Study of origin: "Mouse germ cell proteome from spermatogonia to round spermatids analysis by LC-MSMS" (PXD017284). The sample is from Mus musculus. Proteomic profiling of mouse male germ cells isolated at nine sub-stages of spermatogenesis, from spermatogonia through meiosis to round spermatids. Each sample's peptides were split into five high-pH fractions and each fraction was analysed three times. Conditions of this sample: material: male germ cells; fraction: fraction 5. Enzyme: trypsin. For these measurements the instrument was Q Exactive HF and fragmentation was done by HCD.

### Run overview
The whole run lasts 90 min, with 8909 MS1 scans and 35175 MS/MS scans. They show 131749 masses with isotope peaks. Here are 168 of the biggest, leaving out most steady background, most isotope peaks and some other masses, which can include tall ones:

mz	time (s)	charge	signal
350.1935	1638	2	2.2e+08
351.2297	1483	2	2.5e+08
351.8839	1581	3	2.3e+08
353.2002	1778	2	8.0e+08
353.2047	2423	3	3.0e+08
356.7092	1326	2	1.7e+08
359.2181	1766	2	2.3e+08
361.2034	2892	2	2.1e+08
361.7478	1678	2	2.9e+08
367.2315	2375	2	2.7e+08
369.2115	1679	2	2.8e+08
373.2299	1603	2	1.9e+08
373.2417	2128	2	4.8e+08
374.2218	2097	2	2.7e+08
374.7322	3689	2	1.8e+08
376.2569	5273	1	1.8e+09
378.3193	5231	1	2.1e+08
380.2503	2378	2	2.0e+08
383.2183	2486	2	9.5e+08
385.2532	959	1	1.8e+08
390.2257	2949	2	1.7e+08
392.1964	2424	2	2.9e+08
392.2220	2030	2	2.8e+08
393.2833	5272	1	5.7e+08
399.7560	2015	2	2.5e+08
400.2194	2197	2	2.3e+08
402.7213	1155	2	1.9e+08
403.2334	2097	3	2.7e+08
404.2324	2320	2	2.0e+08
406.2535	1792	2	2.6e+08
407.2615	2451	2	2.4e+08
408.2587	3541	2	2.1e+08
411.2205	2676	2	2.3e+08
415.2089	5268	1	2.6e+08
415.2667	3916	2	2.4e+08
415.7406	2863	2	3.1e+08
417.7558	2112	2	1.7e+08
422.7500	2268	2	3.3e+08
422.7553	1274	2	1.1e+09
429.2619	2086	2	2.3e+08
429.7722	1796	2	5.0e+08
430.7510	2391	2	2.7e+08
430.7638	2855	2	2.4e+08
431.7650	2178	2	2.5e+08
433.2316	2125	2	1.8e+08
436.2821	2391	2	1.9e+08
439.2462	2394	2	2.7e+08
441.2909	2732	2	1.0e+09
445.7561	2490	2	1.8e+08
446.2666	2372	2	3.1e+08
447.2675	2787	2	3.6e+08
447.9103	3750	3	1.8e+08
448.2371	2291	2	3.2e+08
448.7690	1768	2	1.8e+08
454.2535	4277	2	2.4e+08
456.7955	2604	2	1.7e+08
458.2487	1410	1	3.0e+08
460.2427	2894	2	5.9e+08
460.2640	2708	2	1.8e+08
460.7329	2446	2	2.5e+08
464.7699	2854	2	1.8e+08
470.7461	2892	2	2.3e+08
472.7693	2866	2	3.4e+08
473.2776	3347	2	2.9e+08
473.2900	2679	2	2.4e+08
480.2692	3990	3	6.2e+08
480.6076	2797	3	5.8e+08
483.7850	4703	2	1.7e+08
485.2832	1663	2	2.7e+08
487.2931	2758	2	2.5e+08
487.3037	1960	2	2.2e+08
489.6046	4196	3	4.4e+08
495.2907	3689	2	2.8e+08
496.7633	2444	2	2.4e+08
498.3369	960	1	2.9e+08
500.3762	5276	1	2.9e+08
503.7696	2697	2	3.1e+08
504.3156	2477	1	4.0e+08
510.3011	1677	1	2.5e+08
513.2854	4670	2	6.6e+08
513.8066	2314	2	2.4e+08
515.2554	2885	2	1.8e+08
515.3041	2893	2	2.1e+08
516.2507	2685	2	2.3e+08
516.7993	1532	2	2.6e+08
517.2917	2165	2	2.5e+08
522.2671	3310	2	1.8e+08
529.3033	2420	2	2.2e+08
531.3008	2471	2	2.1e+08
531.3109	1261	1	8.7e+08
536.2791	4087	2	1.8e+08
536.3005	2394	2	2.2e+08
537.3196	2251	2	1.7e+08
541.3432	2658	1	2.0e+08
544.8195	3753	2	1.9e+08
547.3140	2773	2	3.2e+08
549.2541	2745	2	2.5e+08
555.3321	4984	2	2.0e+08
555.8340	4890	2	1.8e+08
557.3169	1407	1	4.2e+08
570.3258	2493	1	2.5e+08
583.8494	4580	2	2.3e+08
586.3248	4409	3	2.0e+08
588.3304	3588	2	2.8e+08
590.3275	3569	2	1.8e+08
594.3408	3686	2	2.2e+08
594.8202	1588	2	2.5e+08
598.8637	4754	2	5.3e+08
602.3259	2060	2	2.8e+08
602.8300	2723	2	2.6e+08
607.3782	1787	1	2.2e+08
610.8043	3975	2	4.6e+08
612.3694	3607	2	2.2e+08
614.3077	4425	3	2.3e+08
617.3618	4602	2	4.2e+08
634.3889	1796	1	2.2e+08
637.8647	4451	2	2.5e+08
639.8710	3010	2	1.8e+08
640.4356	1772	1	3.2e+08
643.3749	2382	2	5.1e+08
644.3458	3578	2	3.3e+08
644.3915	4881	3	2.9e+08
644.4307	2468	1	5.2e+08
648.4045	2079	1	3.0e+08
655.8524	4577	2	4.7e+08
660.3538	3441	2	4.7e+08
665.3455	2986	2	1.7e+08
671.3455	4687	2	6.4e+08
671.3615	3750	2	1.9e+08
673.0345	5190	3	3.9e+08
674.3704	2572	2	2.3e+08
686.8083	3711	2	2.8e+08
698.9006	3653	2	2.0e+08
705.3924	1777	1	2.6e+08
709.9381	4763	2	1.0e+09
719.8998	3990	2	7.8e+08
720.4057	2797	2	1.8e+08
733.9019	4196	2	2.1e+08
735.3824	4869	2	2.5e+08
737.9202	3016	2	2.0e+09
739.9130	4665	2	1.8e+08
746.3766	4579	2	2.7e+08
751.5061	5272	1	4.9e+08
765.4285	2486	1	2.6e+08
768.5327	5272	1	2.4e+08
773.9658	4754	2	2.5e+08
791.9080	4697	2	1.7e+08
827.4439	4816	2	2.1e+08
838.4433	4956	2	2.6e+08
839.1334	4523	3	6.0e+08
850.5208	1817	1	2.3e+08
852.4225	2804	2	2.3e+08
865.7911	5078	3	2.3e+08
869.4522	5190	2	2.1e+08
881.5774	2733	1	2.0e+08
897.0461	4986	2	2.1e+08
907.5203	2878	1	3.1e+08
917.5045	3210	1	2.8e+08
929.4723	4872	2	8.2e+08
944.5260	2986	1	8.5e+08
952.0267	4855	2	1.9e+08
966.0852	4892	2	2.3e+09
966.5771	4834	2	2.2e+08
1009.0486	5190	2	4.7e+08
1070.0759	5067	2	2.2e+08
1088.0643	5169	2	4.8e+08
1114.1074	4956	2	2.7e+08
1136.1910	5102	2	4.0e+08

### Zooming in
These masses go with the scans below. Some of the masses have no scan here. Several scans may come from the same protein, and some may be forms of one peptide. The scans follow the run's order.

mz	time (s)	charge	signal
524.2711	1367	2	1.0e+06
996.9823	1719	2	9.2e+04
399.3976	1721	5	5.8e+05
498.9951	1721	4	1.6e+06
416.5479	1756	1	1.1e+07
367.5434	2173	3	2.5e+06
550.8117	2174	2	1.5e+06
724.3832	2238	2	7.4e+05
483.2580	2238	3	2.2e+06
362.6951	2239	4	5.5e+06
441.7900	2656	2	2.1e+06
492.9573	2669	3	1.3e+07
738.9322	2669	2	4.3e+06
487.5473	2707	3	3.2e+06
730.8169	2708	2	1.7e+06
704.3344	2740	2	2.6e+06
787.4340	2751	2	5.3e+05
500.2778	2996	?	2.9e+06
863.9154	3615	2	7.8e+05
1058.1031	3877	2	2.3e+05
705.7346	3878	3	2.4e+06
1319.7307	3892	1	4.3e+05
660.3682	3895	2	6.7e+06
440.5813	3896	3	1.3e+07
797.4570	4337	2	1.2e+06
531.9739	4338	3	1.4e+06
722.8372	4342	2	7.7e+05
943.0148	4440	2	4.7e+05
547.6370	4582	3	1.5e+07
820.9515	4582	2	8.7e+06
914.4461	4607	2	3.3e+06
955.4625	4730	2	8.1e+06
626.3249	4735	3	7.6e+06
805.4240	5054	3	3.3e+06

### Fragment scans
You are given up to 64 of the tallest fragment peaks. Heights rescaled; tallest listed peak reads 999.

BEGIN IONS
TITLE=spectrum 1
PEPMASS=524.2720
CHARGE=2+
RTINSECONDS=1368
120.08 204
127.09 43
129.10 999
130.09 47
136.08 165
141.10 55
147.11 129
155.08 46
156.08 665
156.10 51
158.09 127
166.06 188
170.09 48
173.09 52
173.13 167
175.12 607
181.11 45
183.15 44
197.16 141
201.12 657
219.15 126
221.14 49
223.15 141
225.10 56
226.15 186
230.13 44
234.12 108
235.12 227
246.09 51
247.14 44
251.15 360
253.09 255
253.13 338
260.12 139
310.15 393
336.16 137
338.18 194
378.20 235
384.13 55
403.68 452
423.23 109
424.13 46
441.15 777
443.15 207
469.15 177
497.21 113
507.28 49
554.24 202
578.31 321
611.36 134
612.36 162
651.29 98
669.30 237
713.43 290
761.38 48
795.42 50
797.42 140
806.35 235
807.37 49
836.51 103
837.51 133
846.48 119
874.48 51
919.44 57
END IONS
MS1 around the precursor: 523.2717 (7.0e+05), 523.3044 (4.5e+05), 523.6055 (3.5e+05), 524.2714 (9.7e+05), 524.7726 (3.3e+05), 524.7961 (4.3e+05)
Candidates, best first:
1. KLHDMLGPH [confident]
Source protein: Chromodomain-helicase-DNA-binding protein 4 (Chd4, Q6PDQ2)
Explained peaks:
ion	m/z
y1	156.08
y2-H2O	235.12
y2	253.13
y3	310.15
internal-HDM	384.13
y7++	403.68
y4	423.23
internal-LHDM	497.21
y6-H2O	651.29
y6	669.30
b7	795.42
y7	806.35
y8	919.44

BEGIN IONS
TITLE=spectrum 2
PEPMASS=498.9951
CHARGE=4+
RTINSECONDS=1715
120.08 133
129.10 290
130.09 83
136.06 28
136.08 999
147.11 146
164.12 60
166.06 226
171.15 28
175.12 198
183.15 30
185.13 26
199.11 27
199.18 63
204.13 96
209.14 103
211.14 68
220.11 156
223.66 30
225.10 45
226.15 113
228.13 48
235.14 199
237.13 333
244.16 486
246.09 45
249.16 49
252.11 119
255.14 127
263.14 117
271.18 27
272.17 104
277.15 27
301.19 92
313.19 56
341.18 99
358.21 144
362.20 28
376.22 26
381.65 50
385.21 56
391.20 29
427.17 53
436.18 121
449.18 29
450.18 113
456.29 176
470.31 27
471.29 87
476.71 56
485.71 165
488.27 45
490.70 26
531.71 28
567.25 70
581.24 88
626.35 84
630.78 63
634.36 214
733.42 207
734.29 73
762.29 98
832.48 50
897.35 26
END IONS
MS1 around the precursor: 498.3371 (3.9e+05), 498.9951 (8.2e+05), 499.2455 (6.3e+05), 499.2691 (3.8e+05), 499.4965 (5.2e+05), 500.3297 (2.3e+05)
Candidates, best first:
1. VHSGDNHGGHYVVYLNPK [fairly confident]
Source protein: Ubiquitin carboxyl-terminal hydrolase 7 (Usp7, Q6A4J8)
Explained peaks:
ion	m/z
y1-H2O	129.10
y1-NH3	130.09
Y immonium	136.08
y1	147.11
a2	209.14
internal-HS	225.10
y2-H2O	226.15
internal-LN	228.13
internal-YV-CO	235.14
b2	237.13
y2	244.16
internal-YL-CO	249.16
internal-NH	252.11
internal-YV	263.14
internal-YL	277.15
y3-NH3	341.18
y3	358.21
internal-YVV	362.20
internal-VYL	376.22
internal-YLN	391.20
y4	471.29
b10-H2O++	490.70
b11++	581.24
b12++	630.78
y5	634.36
y6	733.42
y7	832.48

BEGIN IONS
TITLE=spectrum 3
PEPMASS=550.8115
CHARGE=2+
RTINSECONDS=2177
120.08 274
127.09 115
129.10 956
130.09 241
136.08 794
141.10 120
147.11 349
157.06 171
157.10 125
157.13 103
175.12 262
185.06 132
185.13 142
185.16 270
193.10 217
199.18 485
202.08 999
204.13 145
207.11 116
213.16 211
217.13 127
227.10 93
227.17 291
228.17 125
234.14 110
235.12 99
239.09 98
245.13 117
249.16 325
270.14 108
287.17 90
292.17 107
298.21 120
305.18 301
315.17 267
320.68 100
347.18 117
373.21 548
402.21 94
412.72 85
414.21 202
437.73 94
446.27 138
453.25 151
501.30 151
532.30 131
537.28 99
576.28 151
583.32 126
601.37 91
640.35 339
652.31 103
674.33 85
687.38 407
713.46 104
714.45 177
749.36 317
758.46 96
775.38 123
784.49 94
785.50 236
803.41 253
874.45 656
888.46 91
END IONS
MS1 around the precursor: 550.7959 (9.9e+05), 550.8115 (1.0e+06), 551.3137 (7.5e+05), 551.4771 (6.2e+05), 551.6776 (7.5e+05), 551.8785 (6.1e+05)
Candidates, best first:
1. LIAYGHLTGR [confident]
Source protein: Brefeldin A-inhibited guanine nucleotide-exchange protein 1 (Arfgef1, G3X9K3)
Explained peaks:
ion	m/z
Y immonium	136.08
y1	175.12
a2	199.18
b2	227.17
y5++	292.17
b3	298.21
y6++	320.68
y7++	402.21
y8++	437.73
y4	446.27
y5	583.32
y6	640.35
y7	803.41
y8	874.45

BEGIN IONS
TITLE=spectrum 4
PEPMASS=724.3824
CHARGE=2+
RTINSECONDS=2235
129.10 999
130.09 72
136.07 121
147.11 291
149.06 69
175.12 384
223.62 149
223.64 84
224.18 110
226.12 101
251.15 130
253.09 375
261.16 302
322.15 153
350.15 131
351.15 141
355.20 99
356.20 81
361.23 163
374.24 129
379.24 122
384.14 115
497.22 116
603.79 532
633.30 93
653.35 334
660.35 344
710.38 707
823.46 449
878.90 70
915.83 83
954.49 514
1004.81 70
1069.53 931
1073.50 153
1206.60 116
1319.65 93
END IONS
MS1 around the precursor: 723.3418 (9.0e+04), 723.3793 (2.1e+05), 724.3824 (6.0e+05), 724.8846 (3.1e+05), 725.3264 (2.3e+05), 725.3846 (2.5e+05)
Against scan 1, this peptide measures about 400.22 Da heavier. Moved by the same mass: that scan's y2 to 653.35 (y5 here), y3 to 710.38 (y6 here), y4 to 823.46 (y7 here), y6 to 1069.53 (y9 here), y7 to 1206.60 (y10 here).
Candidates, best first:
1. KLHDMLGPHMLR [confident]
Source protein: Chromodomain-helicase-DNA-binding protein 4 (Chd4, Q6PDQ2)
Explained peaks:
ion	m/z
y1	175.12
b2-H2O	224.18
internal-LH	251.15
internal-HD	253.09
b3-H2O	361.23
b3	379.24
internal-HDM	384.14
internal-LHDM	497.22
y10++	603.79
y5	653.35
y11++	660.35
y6	710.38
y7	823.46
y8	954.49
y9	1069.53
y10	1206.60
y11	1319.65

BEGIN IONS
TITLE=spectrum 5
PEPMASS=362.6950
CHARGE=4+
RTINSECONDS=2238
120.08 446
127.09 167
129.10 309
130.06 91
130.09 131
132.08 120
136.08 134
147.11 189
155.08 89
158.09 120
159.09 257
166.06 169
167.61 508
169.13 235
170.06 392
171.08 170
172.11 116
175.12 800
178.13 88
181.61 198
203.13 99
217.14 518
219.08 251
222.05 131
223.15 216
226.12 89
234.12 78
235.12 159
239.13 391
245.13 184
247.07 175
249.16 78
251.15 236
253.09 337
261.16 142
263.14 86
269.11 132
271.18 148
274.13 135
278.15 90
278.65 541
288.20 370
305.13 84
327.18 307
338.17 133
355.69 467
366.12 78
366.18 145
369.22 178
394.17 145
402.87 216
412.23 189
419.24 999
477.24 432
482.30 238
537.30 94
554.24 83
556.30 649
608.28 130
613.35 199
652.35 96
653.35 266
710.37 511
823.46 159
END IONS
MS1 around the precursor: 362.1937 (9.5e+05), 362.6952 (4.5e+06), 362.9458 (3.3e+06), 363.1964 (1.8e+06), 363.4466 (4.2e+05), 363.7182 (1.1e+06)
Same neutral mass as scan 4, in a different charge state and at about the same time. Shared peaks include that scan's y1, y5, y6 and y7.
Candidates, best first:
1. KLHDMLGPHMLR [confident]
Source protein: Chromodomain-helicase-DNA-binding protein 4 (Chd4, Q6PDQ2)
Explained peaks:
ion	m/z
b3+++	127.09
internal-GP	155.08
y1-NH3	158.09
y1	175.12
b3-NH3++	181.61
internal-ML-CO	217.14
internal-DM-CO	219.08
internal-LH-CO	223.15
internal-PH	235.12
b4-NH3++	239.13
internal-ML	245.13
internal-DM	247.07
internal-LH	251.15
internal-HD	253.09
internal-HM	269.11
y2-NH3	271.18
y4++	278.65
y2	288.20
y5++	327.18
y6++	355.69
internal-LHD	366.18
y10+++	402.87
y7++	412.23
y3	419.24
b4-NH3	477.24
y4	556.30
b5-NH3	608.28
y5	653.35
y6	710.37
y7	823.46

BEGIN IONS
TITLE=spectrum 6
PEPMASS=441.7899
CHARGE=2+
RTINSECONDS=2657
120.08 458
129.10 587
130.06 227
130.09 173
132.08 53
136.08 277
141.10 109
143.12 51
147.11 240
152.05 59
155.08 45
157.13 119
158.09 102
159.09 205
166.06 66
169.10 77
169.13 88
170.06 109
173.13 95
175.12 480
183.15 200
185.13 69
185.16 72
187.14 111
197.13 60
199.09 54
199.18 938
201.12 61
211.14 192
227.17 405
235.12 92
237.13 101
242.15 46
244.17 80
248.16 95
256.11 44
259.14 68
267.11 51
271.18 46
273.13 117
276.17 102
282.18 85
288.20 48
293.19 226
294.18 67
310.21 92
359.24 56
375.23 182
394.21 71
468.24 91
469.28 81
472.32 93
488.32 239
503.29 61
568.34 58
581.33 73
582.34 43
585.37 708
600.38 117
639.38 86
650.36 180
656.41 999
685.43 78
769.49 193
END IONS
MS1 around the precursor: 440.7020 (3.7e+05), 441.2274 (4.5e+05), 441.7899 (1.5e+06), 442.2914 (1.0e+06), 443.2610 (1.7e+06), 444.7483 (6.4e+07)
Candidates, best first:
1. IIAPLVTR [confident]
Source protein: Procollagen-lysine,2-oxoglutarate 5-dioxygenase 2 (Plod2, Q9R0B9)
Explained peaks:
ion	m/z
internal-AP-CO	141.10
internal-IA-CO	157.13
y1-NH3	158.09
internal-AP	169.10
internal-VT-CO	173.13
y1	175.12
internal-PL-CO	183.15
internal-IA	185.13
a2	199.18
internal-VT	201.12
internal-PL	211.14
b2	227.17
y2-NH3	259.14
y2	276.17
internal-IAP	282.18
y5++	293.19
internal-PLV	310.21
y3	375.23
y4	488.32
y5-NH3	568.34
y5	585.37
y6-NH3	639.38
y6	656.41
y7	769.49

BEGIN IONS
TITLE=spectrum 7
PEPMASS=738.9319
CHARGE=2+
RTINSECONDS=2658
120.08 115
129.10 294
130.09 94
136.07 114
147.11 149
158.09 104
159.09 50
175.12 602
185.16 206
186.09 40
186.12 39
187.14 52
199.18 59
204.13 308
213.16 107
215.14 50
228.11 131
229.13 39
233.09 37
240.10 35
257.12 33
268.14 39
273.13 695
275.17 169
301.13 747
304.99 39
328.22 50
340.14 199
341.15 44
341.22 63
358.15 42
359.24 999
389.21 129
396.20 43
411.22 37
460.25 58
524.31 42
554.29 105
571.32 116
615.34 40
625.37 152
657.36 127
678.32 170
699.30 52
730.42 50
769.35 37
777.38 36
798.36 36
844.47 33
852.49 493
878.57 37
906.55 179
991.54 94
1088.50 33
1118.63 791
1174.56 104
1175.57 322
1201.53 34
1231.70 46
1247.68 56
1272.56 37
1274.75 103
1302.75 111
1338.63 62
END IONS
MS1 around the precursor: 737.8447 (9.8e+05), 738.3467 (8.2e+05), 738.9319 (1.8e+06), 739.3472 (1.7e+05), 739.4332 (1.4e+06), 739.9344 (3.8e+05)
Candidates, best first:
1. LVQQRPALPDLAR [confident]
Source protein: HEAT repeat-containing protein 3 (Heatr3, Q8BQM4)
Explained peaks:
ion	m/z
y1-NH3	158.09
y1	175.12
a2	185.16
b2	213.16
y2-NH3	229.13
internal-QQ	257.12
b3	341.22
y3	359.24
y5-NH3	554.29
y5	571.32
b5	625.37
precursor-NH3++	730.42
y8	852.49
b8	906.55
b10	1118.63
b11	1231.70
y11-NH3	1247.68
a12	1274.75
b12	1302.75
Probably co-isolated: HYGPGWVSMANAGK (2+, m/z 737.85): y1 147.11, y2 204.13, y3 275.17, b2 301.13, b3 358.15, y4 389.21, y5 460.25, y7 678.32, y12 1174.56

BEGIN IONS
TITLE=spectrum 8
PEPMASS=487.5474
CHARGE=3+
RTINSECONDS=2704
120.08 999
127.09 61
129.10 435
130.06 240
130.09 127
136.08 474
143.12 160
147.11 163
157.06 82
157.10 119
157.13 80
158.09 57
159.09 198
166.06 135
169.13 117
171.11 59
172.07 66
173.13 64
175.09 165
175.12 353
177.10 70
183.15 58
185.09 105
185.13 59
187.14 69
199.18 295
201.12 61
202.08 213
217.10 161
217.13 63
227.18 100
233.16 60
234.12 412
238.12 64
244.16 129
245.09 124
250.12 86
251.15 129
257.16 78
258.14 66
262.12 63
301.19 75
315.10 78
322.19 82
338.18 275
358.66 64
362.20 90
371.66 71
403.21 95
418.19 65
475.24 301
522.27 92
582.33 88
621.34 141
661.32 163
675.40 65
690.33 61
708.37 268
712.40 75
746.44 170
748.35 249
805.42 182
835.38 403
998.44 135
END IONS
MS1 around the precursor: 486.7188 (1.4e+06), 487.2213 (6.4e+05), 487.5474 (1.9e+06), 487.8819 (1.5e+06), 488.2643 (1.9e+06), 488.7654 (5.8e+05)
Candidates, best first:
1. NFSNYSSWHYR [confident]
Source protein: Geranylgeranyl transferase type-2 subunit alpha (Rabggta, Q9JHK4)
Explained peaks:
ion	m/z
F immonium	120.08
Y immonium	136.08
y1-NH3	158.09
W immonium	159.09
y1	175.12
internal-SN	202.08
a2	234.12
y3++	238.12
b2-NH3	245.09
b2	262.12
y2	338.18
y6++	418.19
y3	475.24
y4	661.32
y5	748.35
y6	835.38
y7	998.44

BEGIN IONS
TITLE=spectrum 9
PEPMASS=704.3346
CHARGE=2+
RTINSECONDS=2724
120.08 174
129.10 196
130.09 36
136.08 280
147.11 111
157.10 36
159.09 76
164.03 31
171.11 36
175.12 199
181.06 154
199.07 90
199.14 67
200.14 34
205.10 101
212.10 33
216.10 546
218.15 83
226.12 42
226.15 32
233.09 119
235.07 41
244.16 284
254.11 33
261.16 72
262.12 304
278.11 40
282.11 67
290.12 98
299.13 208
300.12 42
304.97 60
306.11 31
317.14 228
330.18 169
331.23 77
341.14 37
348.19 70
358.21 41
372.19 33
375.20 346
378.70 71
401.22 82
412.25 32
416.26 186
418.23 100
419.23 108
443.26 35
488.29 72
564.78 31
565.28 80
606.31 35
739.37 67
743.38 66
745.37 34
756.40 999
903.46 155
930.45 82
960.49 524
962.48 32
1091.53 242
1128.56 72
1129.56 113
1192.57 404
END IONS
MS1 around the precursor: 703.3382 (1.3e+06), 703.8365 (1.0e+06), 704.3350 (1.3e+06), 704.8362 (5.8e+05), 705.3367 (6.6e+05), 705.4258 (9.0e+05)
Candidates, best first:
1. SQTMGFPQDQIR [confident]
Source protein: Ubiquitin carboxyl-terminal hydrolase 7 (Usp7, Q6A4J8)
Explained peaks:
ion	m/z
F immonium	120.08
y1	175.12
b2-NH3	199.07
internal-TM-CO	205.10
b2	216.10
internal-PQ	226.12
internal-TM	233.09
internal-TMG	290.12
b3-H2O	299.13
b3-NH3	300.12
b3	317.14
internal-PQD	341.14
y6++	378.70
y3	416.26
y6-NH3	739.37
y6	756.40
y7	903.46
y8	960.49
y9	1091.53
y10	1192.57

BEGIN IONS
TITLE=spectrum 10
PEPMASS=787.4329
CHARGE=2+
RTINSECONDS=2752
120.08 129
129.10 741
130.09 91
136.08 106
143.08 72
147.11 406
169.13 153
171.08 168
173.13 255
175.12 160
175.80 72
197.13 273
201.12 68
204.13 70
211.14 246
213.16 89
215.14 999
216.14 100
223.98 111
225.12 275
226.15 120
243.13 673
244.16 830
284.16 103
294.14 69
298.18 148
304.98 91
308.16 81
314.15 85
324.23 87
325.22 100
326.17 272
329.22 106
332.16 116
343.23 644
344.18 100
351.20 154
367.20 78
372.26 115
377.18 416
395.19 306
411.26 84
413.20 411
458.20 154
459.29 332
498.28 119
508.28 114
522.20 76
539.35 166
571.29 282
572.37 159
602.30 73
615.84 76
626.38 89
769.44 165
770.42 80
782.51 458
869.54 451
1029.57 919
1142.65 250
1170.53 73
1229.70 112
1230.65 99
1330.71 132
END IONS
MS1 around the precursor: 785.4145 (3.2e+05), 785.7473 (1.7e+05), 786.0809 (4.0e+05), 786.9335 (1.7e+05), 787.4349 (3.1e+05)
Candidates, best first: none found

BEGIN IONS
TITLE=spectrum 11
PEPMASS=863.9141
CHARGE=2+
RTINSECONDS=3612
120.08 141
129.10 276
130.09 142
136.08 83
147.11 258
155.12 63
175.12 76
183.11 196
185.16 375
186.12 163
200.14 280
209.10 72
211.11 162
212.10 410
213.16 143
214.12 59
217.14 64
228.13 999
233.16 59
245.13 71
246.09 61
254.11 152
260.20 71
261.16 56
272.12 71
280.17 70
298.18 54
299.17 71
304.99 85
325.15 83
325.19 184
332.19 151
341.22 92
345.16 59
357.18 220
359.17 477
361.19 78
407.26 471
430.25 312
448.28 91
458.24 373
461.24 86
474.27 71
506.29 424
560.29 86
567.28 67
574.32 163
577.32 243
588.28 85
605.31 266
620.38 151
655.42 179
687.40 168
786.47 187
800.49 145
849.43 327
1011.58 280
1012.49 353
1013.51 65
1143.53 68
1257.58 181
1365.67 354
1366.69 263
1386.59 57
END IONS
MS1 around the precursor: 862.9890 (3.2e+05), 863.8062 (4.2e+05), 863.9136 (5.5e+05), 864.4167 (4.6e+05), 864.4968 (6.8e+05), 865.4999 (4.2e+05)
Candidates, best first:
1. LNLENMYGSQESLTK [confident]
Source protein: Protein RRP5 homolog (Pdcd11, Q6NS46)
Explained peaks:
ion	m/z
y1-H2O	129.10
y1-NH3	130.09
Y immonium	136.08
y1	147.11
a2	200.14
b2-NH3	211.11
b2	228.13
b3	341.22
internal-NLE	357.18
y4	448.28
y5-NH3	560.29
y5	577.32
y8	849.43
y9	1012.49
y10	1143.53
y11	1257.58

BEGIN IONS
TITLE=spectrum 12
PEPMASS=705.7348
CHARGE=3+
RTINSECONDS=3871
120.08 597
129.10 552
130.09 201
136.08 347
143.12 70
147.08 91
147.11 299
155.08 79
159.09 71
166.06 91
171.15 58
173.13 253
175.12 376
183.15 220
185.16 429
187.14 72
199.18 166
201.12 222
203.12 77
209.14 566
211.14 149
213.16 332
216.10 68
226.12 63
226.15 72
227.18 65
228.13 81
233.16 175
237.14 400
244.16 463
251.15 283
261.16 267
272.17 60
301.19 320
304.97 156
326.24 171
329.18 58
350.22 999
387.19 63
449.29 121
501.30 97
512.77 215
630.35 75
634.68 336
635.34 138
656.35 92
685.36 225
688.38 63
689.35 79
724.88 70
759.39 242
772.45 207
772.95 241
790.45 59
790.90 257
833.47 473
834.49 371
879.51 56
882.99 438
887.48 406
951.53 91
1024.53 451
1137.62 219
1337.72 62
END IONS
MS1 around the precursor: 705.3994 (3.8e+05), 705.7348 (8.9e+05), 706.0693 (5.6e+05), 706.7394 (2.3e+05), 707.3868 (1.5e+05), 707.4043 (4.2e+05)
Candidates, best first:
1. VLHVSLQSLLHKEESLGPK isolated at M+1 [confident]
Source protein: Exosome complex exonuclease RRP42 (Exosc7, Q9D0M0)
Explained peaks:
ion	m/z
y1-H2O	129.10
y1-NH3	130.09
y1	147.11
internal-GP	155.08
internal-SL-CO	173.13
a2	185.16
internal-LL-CO	199.18
internal-SL	201.12
internal-HV-CO	209.14
b2	213.16
internal-QS	216.10
y2-H2O	226.15
internal-LL	227.18
internal-HV	237.14
y2	244.16
internal-LH	251.15
y3	301.19
internal-SLQ	329.18
b3	350.22
b4	449.29
y5	501.30
y9++	512.77
y6	630.35
y17+++	634.68
y13-NH3++	724.88
y7	759.39
y15++	833.47
y16++	882.99
y8	887.48
y17++	951.53
y9	1024.53
y10	1137.62
y12	1337.72

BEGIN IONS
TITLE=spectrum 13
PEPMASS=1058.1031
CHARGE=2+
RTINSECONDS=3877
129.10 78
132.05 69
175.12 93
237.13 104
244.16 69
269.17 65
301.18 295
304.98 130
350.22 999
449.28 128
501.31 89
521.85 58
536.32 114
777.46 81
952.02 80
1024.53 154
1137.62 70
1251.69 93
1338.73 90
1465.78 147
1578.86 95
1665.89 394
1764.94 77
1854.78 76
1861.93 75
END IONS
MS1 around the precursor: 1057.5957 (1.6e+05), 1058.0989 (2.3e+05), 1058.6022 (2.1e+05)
Candidates, best first:
1. VLHVSLQSLLHKEESLGPK isolated at M+1 [confident]
Source protein: Exosome complex exonuclease RRP42 (Exosc7, Q9D0M0)
Explained peaks:
ion	m/z
y1-H2O	129.10
internal-HV	237.13
y2	244.16
y3	301.18
b3	350.22
b4	449.28
y5	501.31
b5	536.32
b7	777.46
y9	1024.53
y10	1137.62
y13	1465.78
y14	1578.86
y15	1665.89

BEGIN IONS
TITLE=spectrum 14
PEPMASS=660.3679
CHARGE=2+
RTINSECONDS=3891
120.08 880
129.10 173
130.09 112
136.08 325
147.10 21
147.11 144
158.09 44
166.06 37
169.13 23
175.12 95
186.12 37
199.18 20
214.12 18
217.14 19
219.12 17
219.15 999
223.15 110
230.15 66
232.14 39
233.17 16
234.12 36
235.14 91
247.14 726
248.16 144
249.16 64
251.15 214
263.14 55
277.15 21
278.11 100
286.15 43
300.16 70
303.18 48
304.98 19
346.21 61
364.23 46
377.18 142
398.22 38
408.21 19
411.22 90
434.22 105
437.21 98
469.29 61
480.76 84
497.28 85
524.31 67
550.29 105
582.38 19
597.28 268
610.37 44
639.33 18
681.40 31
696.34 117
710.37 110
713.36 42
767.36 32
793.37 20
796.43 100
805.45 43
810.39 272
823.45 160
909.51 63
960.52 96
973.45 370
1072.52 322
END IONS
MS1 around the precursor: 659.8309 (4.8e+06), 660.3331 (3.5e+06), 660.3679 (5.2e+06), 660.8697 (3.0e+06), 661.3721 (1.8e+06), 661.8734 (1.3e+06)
Candidates, best first:
1. VFLHLADIYTK [confident]
Source protein: Protein RRP5 homolog (Pdcd11, Q6NS46)
Explained peaks:
ion	m/z
F immonium	120.08
y1-H2O	129.10
y1-NH3	130.09
Y immonium	136.08
y1	147.11
a2	219.15
internal-LH-CO	223.15
y2-H2O	230.15
b2	247.14
y2	248.16
internal-IY-CO	249.16
internal-LH	251.15
internal-IY	277.15
internal-LAD	300.16
internal-LHL	364.23
internal-FLH	398.22
y3	411.22
internal-HLAD	437.21
a4	469.29
y8++	480.76
b4	497.28
y4	524.31
a5	582.38
b5	610.37
y5	639.33
b6	681.40
y6	710.37
b7	796.43
y7-H2O	805.45
y7	823.45
b8	909.51
y8	960.52
Probably co-isolated: FVVYNVYMAGR (2+, m/z 659.83): y1 175.12, y2 232.14, y3 303.18, b3 346.21, y4 434.22, y5 597.28, y6 696.34, y7 810.39, y8 973.45, y9 1072.52

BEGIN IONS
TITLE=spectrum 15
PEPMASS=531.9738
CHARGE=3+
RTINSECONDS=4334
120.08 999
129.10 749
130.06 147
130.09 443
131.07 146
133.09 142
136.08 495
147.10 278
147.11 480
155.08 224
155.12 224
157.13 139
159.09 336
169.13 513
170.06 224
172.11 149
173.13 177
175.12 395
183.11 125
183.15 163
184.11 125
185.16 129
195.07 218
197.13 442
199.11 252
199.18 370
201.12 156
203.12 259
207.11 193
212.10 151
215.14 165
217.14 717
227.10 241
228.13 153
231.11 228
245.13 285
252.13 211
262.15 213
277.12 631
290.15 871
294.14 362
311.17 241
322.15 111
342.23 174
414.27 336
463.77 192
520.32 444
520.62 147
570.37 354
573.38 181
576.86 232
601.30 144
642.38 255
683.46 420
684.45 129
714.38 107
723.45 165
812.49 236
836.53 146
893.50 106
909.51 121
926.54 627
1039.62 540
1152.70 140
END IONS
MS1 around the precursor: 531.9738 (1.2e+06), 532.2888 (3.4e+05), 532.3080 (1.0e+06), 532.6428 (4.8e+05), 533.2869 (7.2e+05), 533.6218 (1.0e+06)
Candidates, best first:
1. NPVMILNELRPGLK [confident]
Source protein: Double-stranded RNA-specific editase 1 (Adarb1, Q91ZS8)
Explained peaks:
ion	m/z
y1-H2O	129.10
y1-NH3	130.09
y1	147.11
a2	184.11
b2-NH3	195.07
b2	212.10
b3-NH3	294.14
b3	311.17
y6++	342.23
y4	414.27
y8++	463.77
y9++	520.32
y5	570.37
y10++	576.86
y11++	642.38
y6	683.46
y7	812.49
y8-NH3	909.51
y8	926.54
y9	1039.62
y10	1152.70

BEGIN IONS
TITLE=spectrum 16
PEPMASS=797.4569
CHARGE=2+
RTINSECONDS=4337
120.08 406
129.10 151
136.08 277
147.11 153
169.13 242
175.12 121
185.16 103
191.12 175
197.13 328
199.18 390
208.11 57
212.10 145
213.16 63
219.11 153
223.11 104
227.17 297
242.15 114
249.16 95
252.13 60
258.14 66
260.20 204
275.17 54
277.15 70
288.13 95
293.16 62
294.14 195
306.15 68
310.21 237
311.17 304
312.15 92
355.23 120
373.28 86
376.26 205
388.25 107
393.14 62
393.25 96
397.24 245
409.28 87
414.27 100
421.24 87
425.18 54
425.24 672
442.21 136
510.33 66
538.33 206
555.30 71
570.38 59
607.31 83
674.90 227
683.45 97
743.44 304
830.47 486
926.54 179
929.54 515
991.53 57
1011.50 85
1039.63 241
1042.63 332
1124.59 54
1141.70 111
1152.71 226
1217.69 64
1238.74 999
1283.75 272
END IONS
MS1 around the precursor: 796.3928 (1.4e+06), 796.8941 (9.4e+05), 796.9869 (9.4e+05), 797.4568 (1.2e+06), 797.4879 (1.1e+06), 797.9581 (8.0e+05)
Same neutral mass as scan 15, in a different charge state and at about the same time. The peaks in common include scan 15's b3, y1, y4, y5, y6, y8, y9 and y10.
Candidates, best first:
1. NPVMILNELRPGLK [confident]
Source protein: Double-stranded RNA-specific editase 1 (Adarb1, Q91ZS8)
Explained peaks:
ion	m/z
y1-H2O	129.10
y1	147.11
b2	212.10
y2	260.20
b3-H2O	293.16
b3-NH3	294.14
b3	311.17
y4-NH3	397.24
y4	414.27
b4-NH3	425.18
b4	442.21
b5	555.30
y5	570.38
y6	683.45
y8	926.54
y9	1039.63
y10	1152.71
y11	1283.75

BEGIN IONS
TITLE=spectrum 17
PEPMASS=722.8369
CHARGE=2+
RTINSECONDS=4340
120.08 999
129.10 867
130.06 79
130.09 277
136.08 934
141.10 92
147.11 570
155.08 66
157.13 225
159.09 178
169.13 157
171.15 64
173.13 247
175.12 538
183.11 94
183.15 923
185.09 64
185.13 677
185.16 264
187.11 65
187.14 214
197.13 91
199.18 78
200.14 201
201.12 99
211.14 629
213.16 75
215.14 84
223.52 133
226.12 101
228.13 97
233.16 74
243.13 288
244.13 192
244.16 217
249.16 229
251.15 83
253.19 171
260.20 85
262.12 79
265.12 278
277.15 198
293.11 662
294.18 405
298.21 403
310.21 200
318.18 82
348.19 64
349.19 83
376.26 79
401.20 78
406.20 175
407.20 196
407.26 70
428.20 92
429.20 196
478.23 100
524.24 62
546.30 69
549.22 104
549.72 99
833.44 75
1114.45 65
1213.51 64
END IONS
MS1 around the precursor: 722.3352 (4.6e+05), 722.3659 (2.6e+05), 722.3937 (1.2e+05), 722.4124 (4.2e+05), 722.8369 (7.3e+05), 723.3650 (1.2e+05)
Candidates, best first: no confident match

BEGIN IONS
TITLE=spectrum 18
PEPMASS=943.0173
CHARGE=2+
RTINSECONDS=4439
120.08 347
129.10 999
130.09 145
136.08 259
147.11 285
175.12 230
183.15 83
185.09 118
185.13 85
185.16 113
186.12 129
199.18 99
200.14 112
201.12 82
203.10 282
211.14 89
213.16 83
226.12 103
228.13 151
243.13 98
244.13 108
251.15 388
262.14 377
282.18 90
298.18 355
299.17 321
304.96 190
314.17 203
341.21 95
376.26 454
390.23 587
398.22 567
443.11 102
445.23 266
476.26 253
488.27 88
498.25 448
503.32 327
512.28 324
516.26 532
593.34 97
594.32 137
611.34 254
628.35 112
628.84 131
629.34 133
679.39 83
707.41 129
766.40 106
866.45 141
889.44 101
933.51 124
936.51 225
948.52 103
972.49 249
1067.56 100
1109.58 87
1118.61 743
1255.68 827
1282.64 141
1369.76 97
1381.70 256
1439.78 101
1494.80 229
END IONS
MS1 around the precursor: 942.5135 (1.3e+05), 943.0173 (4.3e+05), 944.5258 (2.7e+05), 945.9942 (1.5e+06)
Candidates, best first:
1. TTIEAIHGLMSQVIKDK isolated at M+1 [confident]
Source protein: COP9 signalosome complex subunit 5 (Cops5, O35864)
Explained peaks:
ion	m/z
y1-H2O	129.10
y1-NH3	130.09
y1	147.11
b2-H2O	185.09
internal-AI	185.13
internal-VI-CO	185.16
internal-QV-CO	200.14
b2	203.10
internal-VI	213.16
internal-QV	228.13
internal-IE	243.13
y2-H2O	244.13
internal-IH	251.15
y2	262.14
b3-H2O	298.18
internal-IEA	314.17
internal-QVI	341.21
y3	390.23
b4	445.23
a5	488.27
b5-H2O	498.25
y4	503.32
b5	516.26
b6-H2O	611.34
y11++	628.35
y11++ M+1	628.84
b6	629.34
b7	766.40
precursor-H2O++	933.51
b9	936.51
y8	948.52
b10	1067.56
y10	1118.61
y11	1255.68
b12	1282.64
b13	1381.70
y13	1439.78
b14	1494.80

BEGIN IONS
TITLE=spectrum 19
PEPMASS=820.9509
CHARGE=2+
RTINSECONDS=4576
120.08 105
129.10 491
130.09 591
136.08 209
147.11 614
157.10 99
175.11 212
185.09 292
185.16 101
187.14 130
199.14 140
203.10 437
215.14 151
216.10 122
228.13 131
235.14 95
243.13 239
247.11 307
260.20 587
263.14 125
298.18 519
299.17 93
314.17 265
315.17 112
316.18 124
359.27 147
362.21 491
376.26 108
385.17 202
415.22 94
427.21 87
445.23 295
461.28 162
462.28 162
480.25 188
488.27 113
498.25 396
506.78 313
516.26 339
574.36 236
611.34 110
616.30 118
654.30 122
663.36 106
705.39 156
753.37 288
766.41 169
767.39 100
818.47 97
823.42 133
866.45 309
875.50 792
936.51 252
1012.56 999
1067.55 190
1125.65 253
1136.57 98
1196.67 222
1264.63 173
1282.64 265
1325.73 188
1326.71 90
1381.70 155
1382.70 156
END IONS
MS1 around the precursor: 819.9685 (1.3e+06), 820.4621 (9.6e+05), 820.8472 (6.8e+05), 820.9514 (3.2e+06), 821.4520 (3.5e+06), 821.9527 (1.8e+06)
Candidates, best first:
1. TTIEAIHGLMSQVIK [confident]
Source protein: COP9 signalosome complex subunit 5 (Cops5, O35864)
Explained peaks:
ion	m/z
y1-H2O	129.10
y1-NH3	130.09
y1	147.11
a2	175.11
b2-H2O	185.09
internal-TI-CO	187.14
b2	203.10
internal-TI	215.14
internal-SQ	216.10
internal-QV	228.13
internal-IE	243.13
y2	260.20
b3-H2O	298.18
internal-IEA	314.17
internal-SQV	315.17
b3	316.18
y3	359.27
internal-TIEA	415.22
b4-H2O	427.21
b4	445.23
a5	488.27
b5-H2O	498.25
y9++	506.78
b5	516.26
y5	574.36
b6-H2O	611.34
y12++	663.36
y6	705.39
b7	766.41
y7	818.47
b8	823.42
y8	875.50
b9	936.51
y9	1012.56
b10	1067.55
y10	1125.65
b11-H2O	1136.57
y11	1196.67
b12-H2O	1264.63
b12	1282.64
y12	1325.73
b13	1381.70
b13 M+1	1382.70

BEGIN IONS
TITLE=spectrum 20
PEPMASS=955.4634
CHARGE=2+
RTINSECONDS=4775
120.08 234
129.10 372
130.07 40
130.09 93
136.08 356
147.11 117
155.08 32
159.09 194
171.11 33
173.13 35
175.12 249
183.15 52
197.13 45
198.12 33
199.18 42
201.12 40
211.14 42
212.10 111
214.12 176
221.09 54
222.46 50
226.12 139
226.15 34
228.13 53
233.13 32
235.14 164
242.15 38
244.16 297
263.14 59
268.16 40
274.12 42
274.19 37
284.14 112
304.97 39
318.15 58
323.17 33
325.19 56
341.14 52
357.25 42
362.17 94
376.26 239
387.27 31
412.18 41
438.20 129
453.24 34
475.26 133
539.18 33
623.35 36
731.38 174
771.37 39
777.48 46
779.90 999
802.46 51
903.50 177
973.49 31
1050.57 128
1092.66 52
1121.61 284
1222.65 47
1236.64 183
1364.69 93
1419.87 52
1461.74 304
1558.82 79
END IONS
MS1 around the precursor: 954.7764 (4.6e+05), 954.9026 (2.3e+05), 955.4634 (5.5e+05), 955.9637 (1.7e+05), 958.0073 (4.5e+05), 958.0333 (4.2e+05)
Candidates, best first:
1. YGMPPQDAFTTQWLVR [confident]
Source protein: Chromodomain-helicase-DNA-binding protein 4 (Chd4, Q6PDQ2)
Explained peaks:
ion	m/z
F immonium	120.08
Y immonium	136.08
W immonium	159.09
y1	175.12
internal-PQ-CO	198.12
b2	221.09
internal-PQ	226.12
y2	274.19
internal-PPQ	323.17
internal-PQD	341.14
y3	387.27
internal-PPQD	438.20
y12++	731.38
y13++	779.90
y6	802.46
y7	903.50
y8	1050.57
y9	1121.61
y10	1236.64
y11	1364.69
y12	1461.74
y13	1558.82

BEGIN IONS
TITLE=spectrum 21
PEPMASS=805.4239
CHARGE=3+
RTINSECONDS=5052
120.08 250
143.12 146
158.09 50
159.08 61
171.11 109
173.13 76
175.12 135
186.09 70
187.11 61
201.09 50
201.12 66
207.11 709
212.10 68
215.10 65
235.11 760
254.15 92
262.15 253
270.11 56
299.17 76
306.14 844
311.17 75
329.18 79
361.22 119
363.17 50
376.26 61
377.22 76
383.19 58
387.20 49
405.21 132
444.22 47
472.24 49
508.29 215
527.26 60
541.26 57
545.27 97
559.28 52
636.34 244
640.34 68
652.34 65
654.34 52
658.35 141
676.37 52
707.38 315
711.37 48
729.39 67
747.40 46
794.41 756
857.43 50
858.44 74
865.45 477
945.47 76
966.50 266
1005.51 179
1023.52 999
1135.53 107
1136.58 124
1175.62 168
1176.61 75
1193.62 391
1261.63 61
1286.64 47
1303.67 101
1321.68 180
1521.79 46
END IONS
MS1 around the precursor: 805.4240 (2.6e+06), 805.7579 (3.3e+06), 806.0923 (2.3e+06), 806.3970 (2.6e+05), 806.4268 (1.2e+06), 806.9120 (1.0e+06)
Candidates, best first:
1. ASVALSEAEKVYIVHGVQEDLR isolated at M+1 [tentative]
2. PPRHPEAHRPRGQGSRPQTPR [doubtful]
Source protein: Exosome complex exonuclease RRP42 (Exosc7, Q9D0M0), if the peptide is right
Explained peaks (top candidate):
ion	m/z
y1-NH3	158.09
b2	159.08
y1	175.12
b4-H2O	311.17
b4	329.18
b8-H2O	711.37

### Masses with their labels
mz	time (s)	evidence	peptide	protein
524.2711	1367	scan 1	KLHDMLGPH	Chd4
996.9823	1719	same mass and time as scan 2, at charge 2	VHSGDNHGGHYVVYLNPK	Usp7
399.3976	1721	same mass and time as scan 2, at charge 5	VHSGDNHGGHYVVYLNPK	Usp7
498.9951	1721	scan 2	VHSGDNHGGHYVVYLNPK	Usp7
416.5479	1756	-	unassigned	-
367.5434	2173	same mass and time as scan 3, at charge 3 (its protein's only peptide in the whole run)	LIAYGHLTGR	Arfgef1 (rests on one peptide)
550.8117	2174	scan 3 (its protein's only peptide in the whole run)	LIAYGHLTGR	Arfgef1 (rests on one peptide)
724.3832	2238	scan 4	KLHDMLGPHMLR	Chd4
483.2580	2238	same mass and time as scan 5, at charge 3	KLHDMLGPHMLR	Chd4
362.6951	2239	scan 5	KLHDMLGPHMLR	Chd4
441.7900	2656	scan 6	IIAPLVTR	Plod2
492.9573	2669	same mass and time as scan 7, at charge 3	LVQQRPALPDLAR	Heatr3
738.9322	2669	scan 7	LVQQRPALPDLAR	Heatr3
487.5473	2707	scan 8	NFSNYSSWHYR	Rabggta
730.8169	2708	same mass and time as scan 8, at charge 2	NFSNYSSWHYR	Rabggta
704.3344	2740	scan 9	SQTMGFPQDQIR	Usp7
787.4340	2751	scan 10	unassigned	-
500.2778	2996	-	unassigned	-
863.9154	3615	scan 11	LNLENMYGSQESLTK	Pdcd11
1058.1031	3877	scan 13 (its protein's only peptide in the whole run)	VLHVSLQSLLHKEESLGPK isolated at M+1	Exosc7 (rests on one peptide)
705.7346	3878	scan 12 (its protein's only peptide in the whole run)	VLHVSLQSLLHKEESLGPK isolated at M+1	Exosc7 (rests on one peptide)
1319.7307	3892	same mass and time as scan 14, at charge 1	VFLHLADIYTK	Pdcd11
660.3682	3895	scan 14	VFLHLADIYTK	Pdcd11
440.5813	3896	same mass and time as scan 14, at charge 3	VFLHLADIYTK	Pdcd11
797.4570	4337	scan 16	NPVMILNELRPGLK	Adarb1
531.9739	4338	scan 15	NPVMILNELRPGLK	Adarb1
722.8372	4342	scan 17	unassigned	-
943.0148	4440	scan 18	TTIEAIHGLMSQVIKDK isolated at M+1	Cops5
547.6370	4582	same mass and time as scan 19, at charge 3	TTIEAIHGLMSQVIK	Cops5
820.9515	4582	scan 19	TTIEAIHGLMSQVIK	Cops5
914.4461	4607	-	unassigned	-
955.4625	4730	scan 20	YGMPPQDAFTTQWLVR	Chd4
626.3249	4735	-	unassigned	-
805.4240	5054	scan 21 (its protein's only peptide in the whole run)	ASVALSEAEKVYIVHGVQEDLR isolated at M+1 (uncertain)	Exosc7, if the peptide is right (rests on one peptide)

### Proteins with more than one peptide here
- Scans 1, 4, 5 and 20: 3 peptides of Chromodomain-helicase-DNA-binding protein 4 (Chd4, Q6PDQ2). These scans cover residues 938-949 and 1424-1439 of its 1915 residues.
- Scans 2 and 9: 2 peptides of Ubiquitin carboxyl-terminal hydrolase 7 (Usp7, Q6A4J8). These scans cover residues 456-473 and 611-622 of its 1103 residues.
- Scans 11 and 14: 2 peptides of Protein RRP5 homolog (Pdcd11, Q6NS46). These scans cover residues 1656-1670 and 1684-1694 of its 1862 residues.
- Scans 18 and 19: 2 peptides of COP9 signalosome complex subunit 5 (Cops5, O35864). These scans cover residues 310-326 of its 334 residues.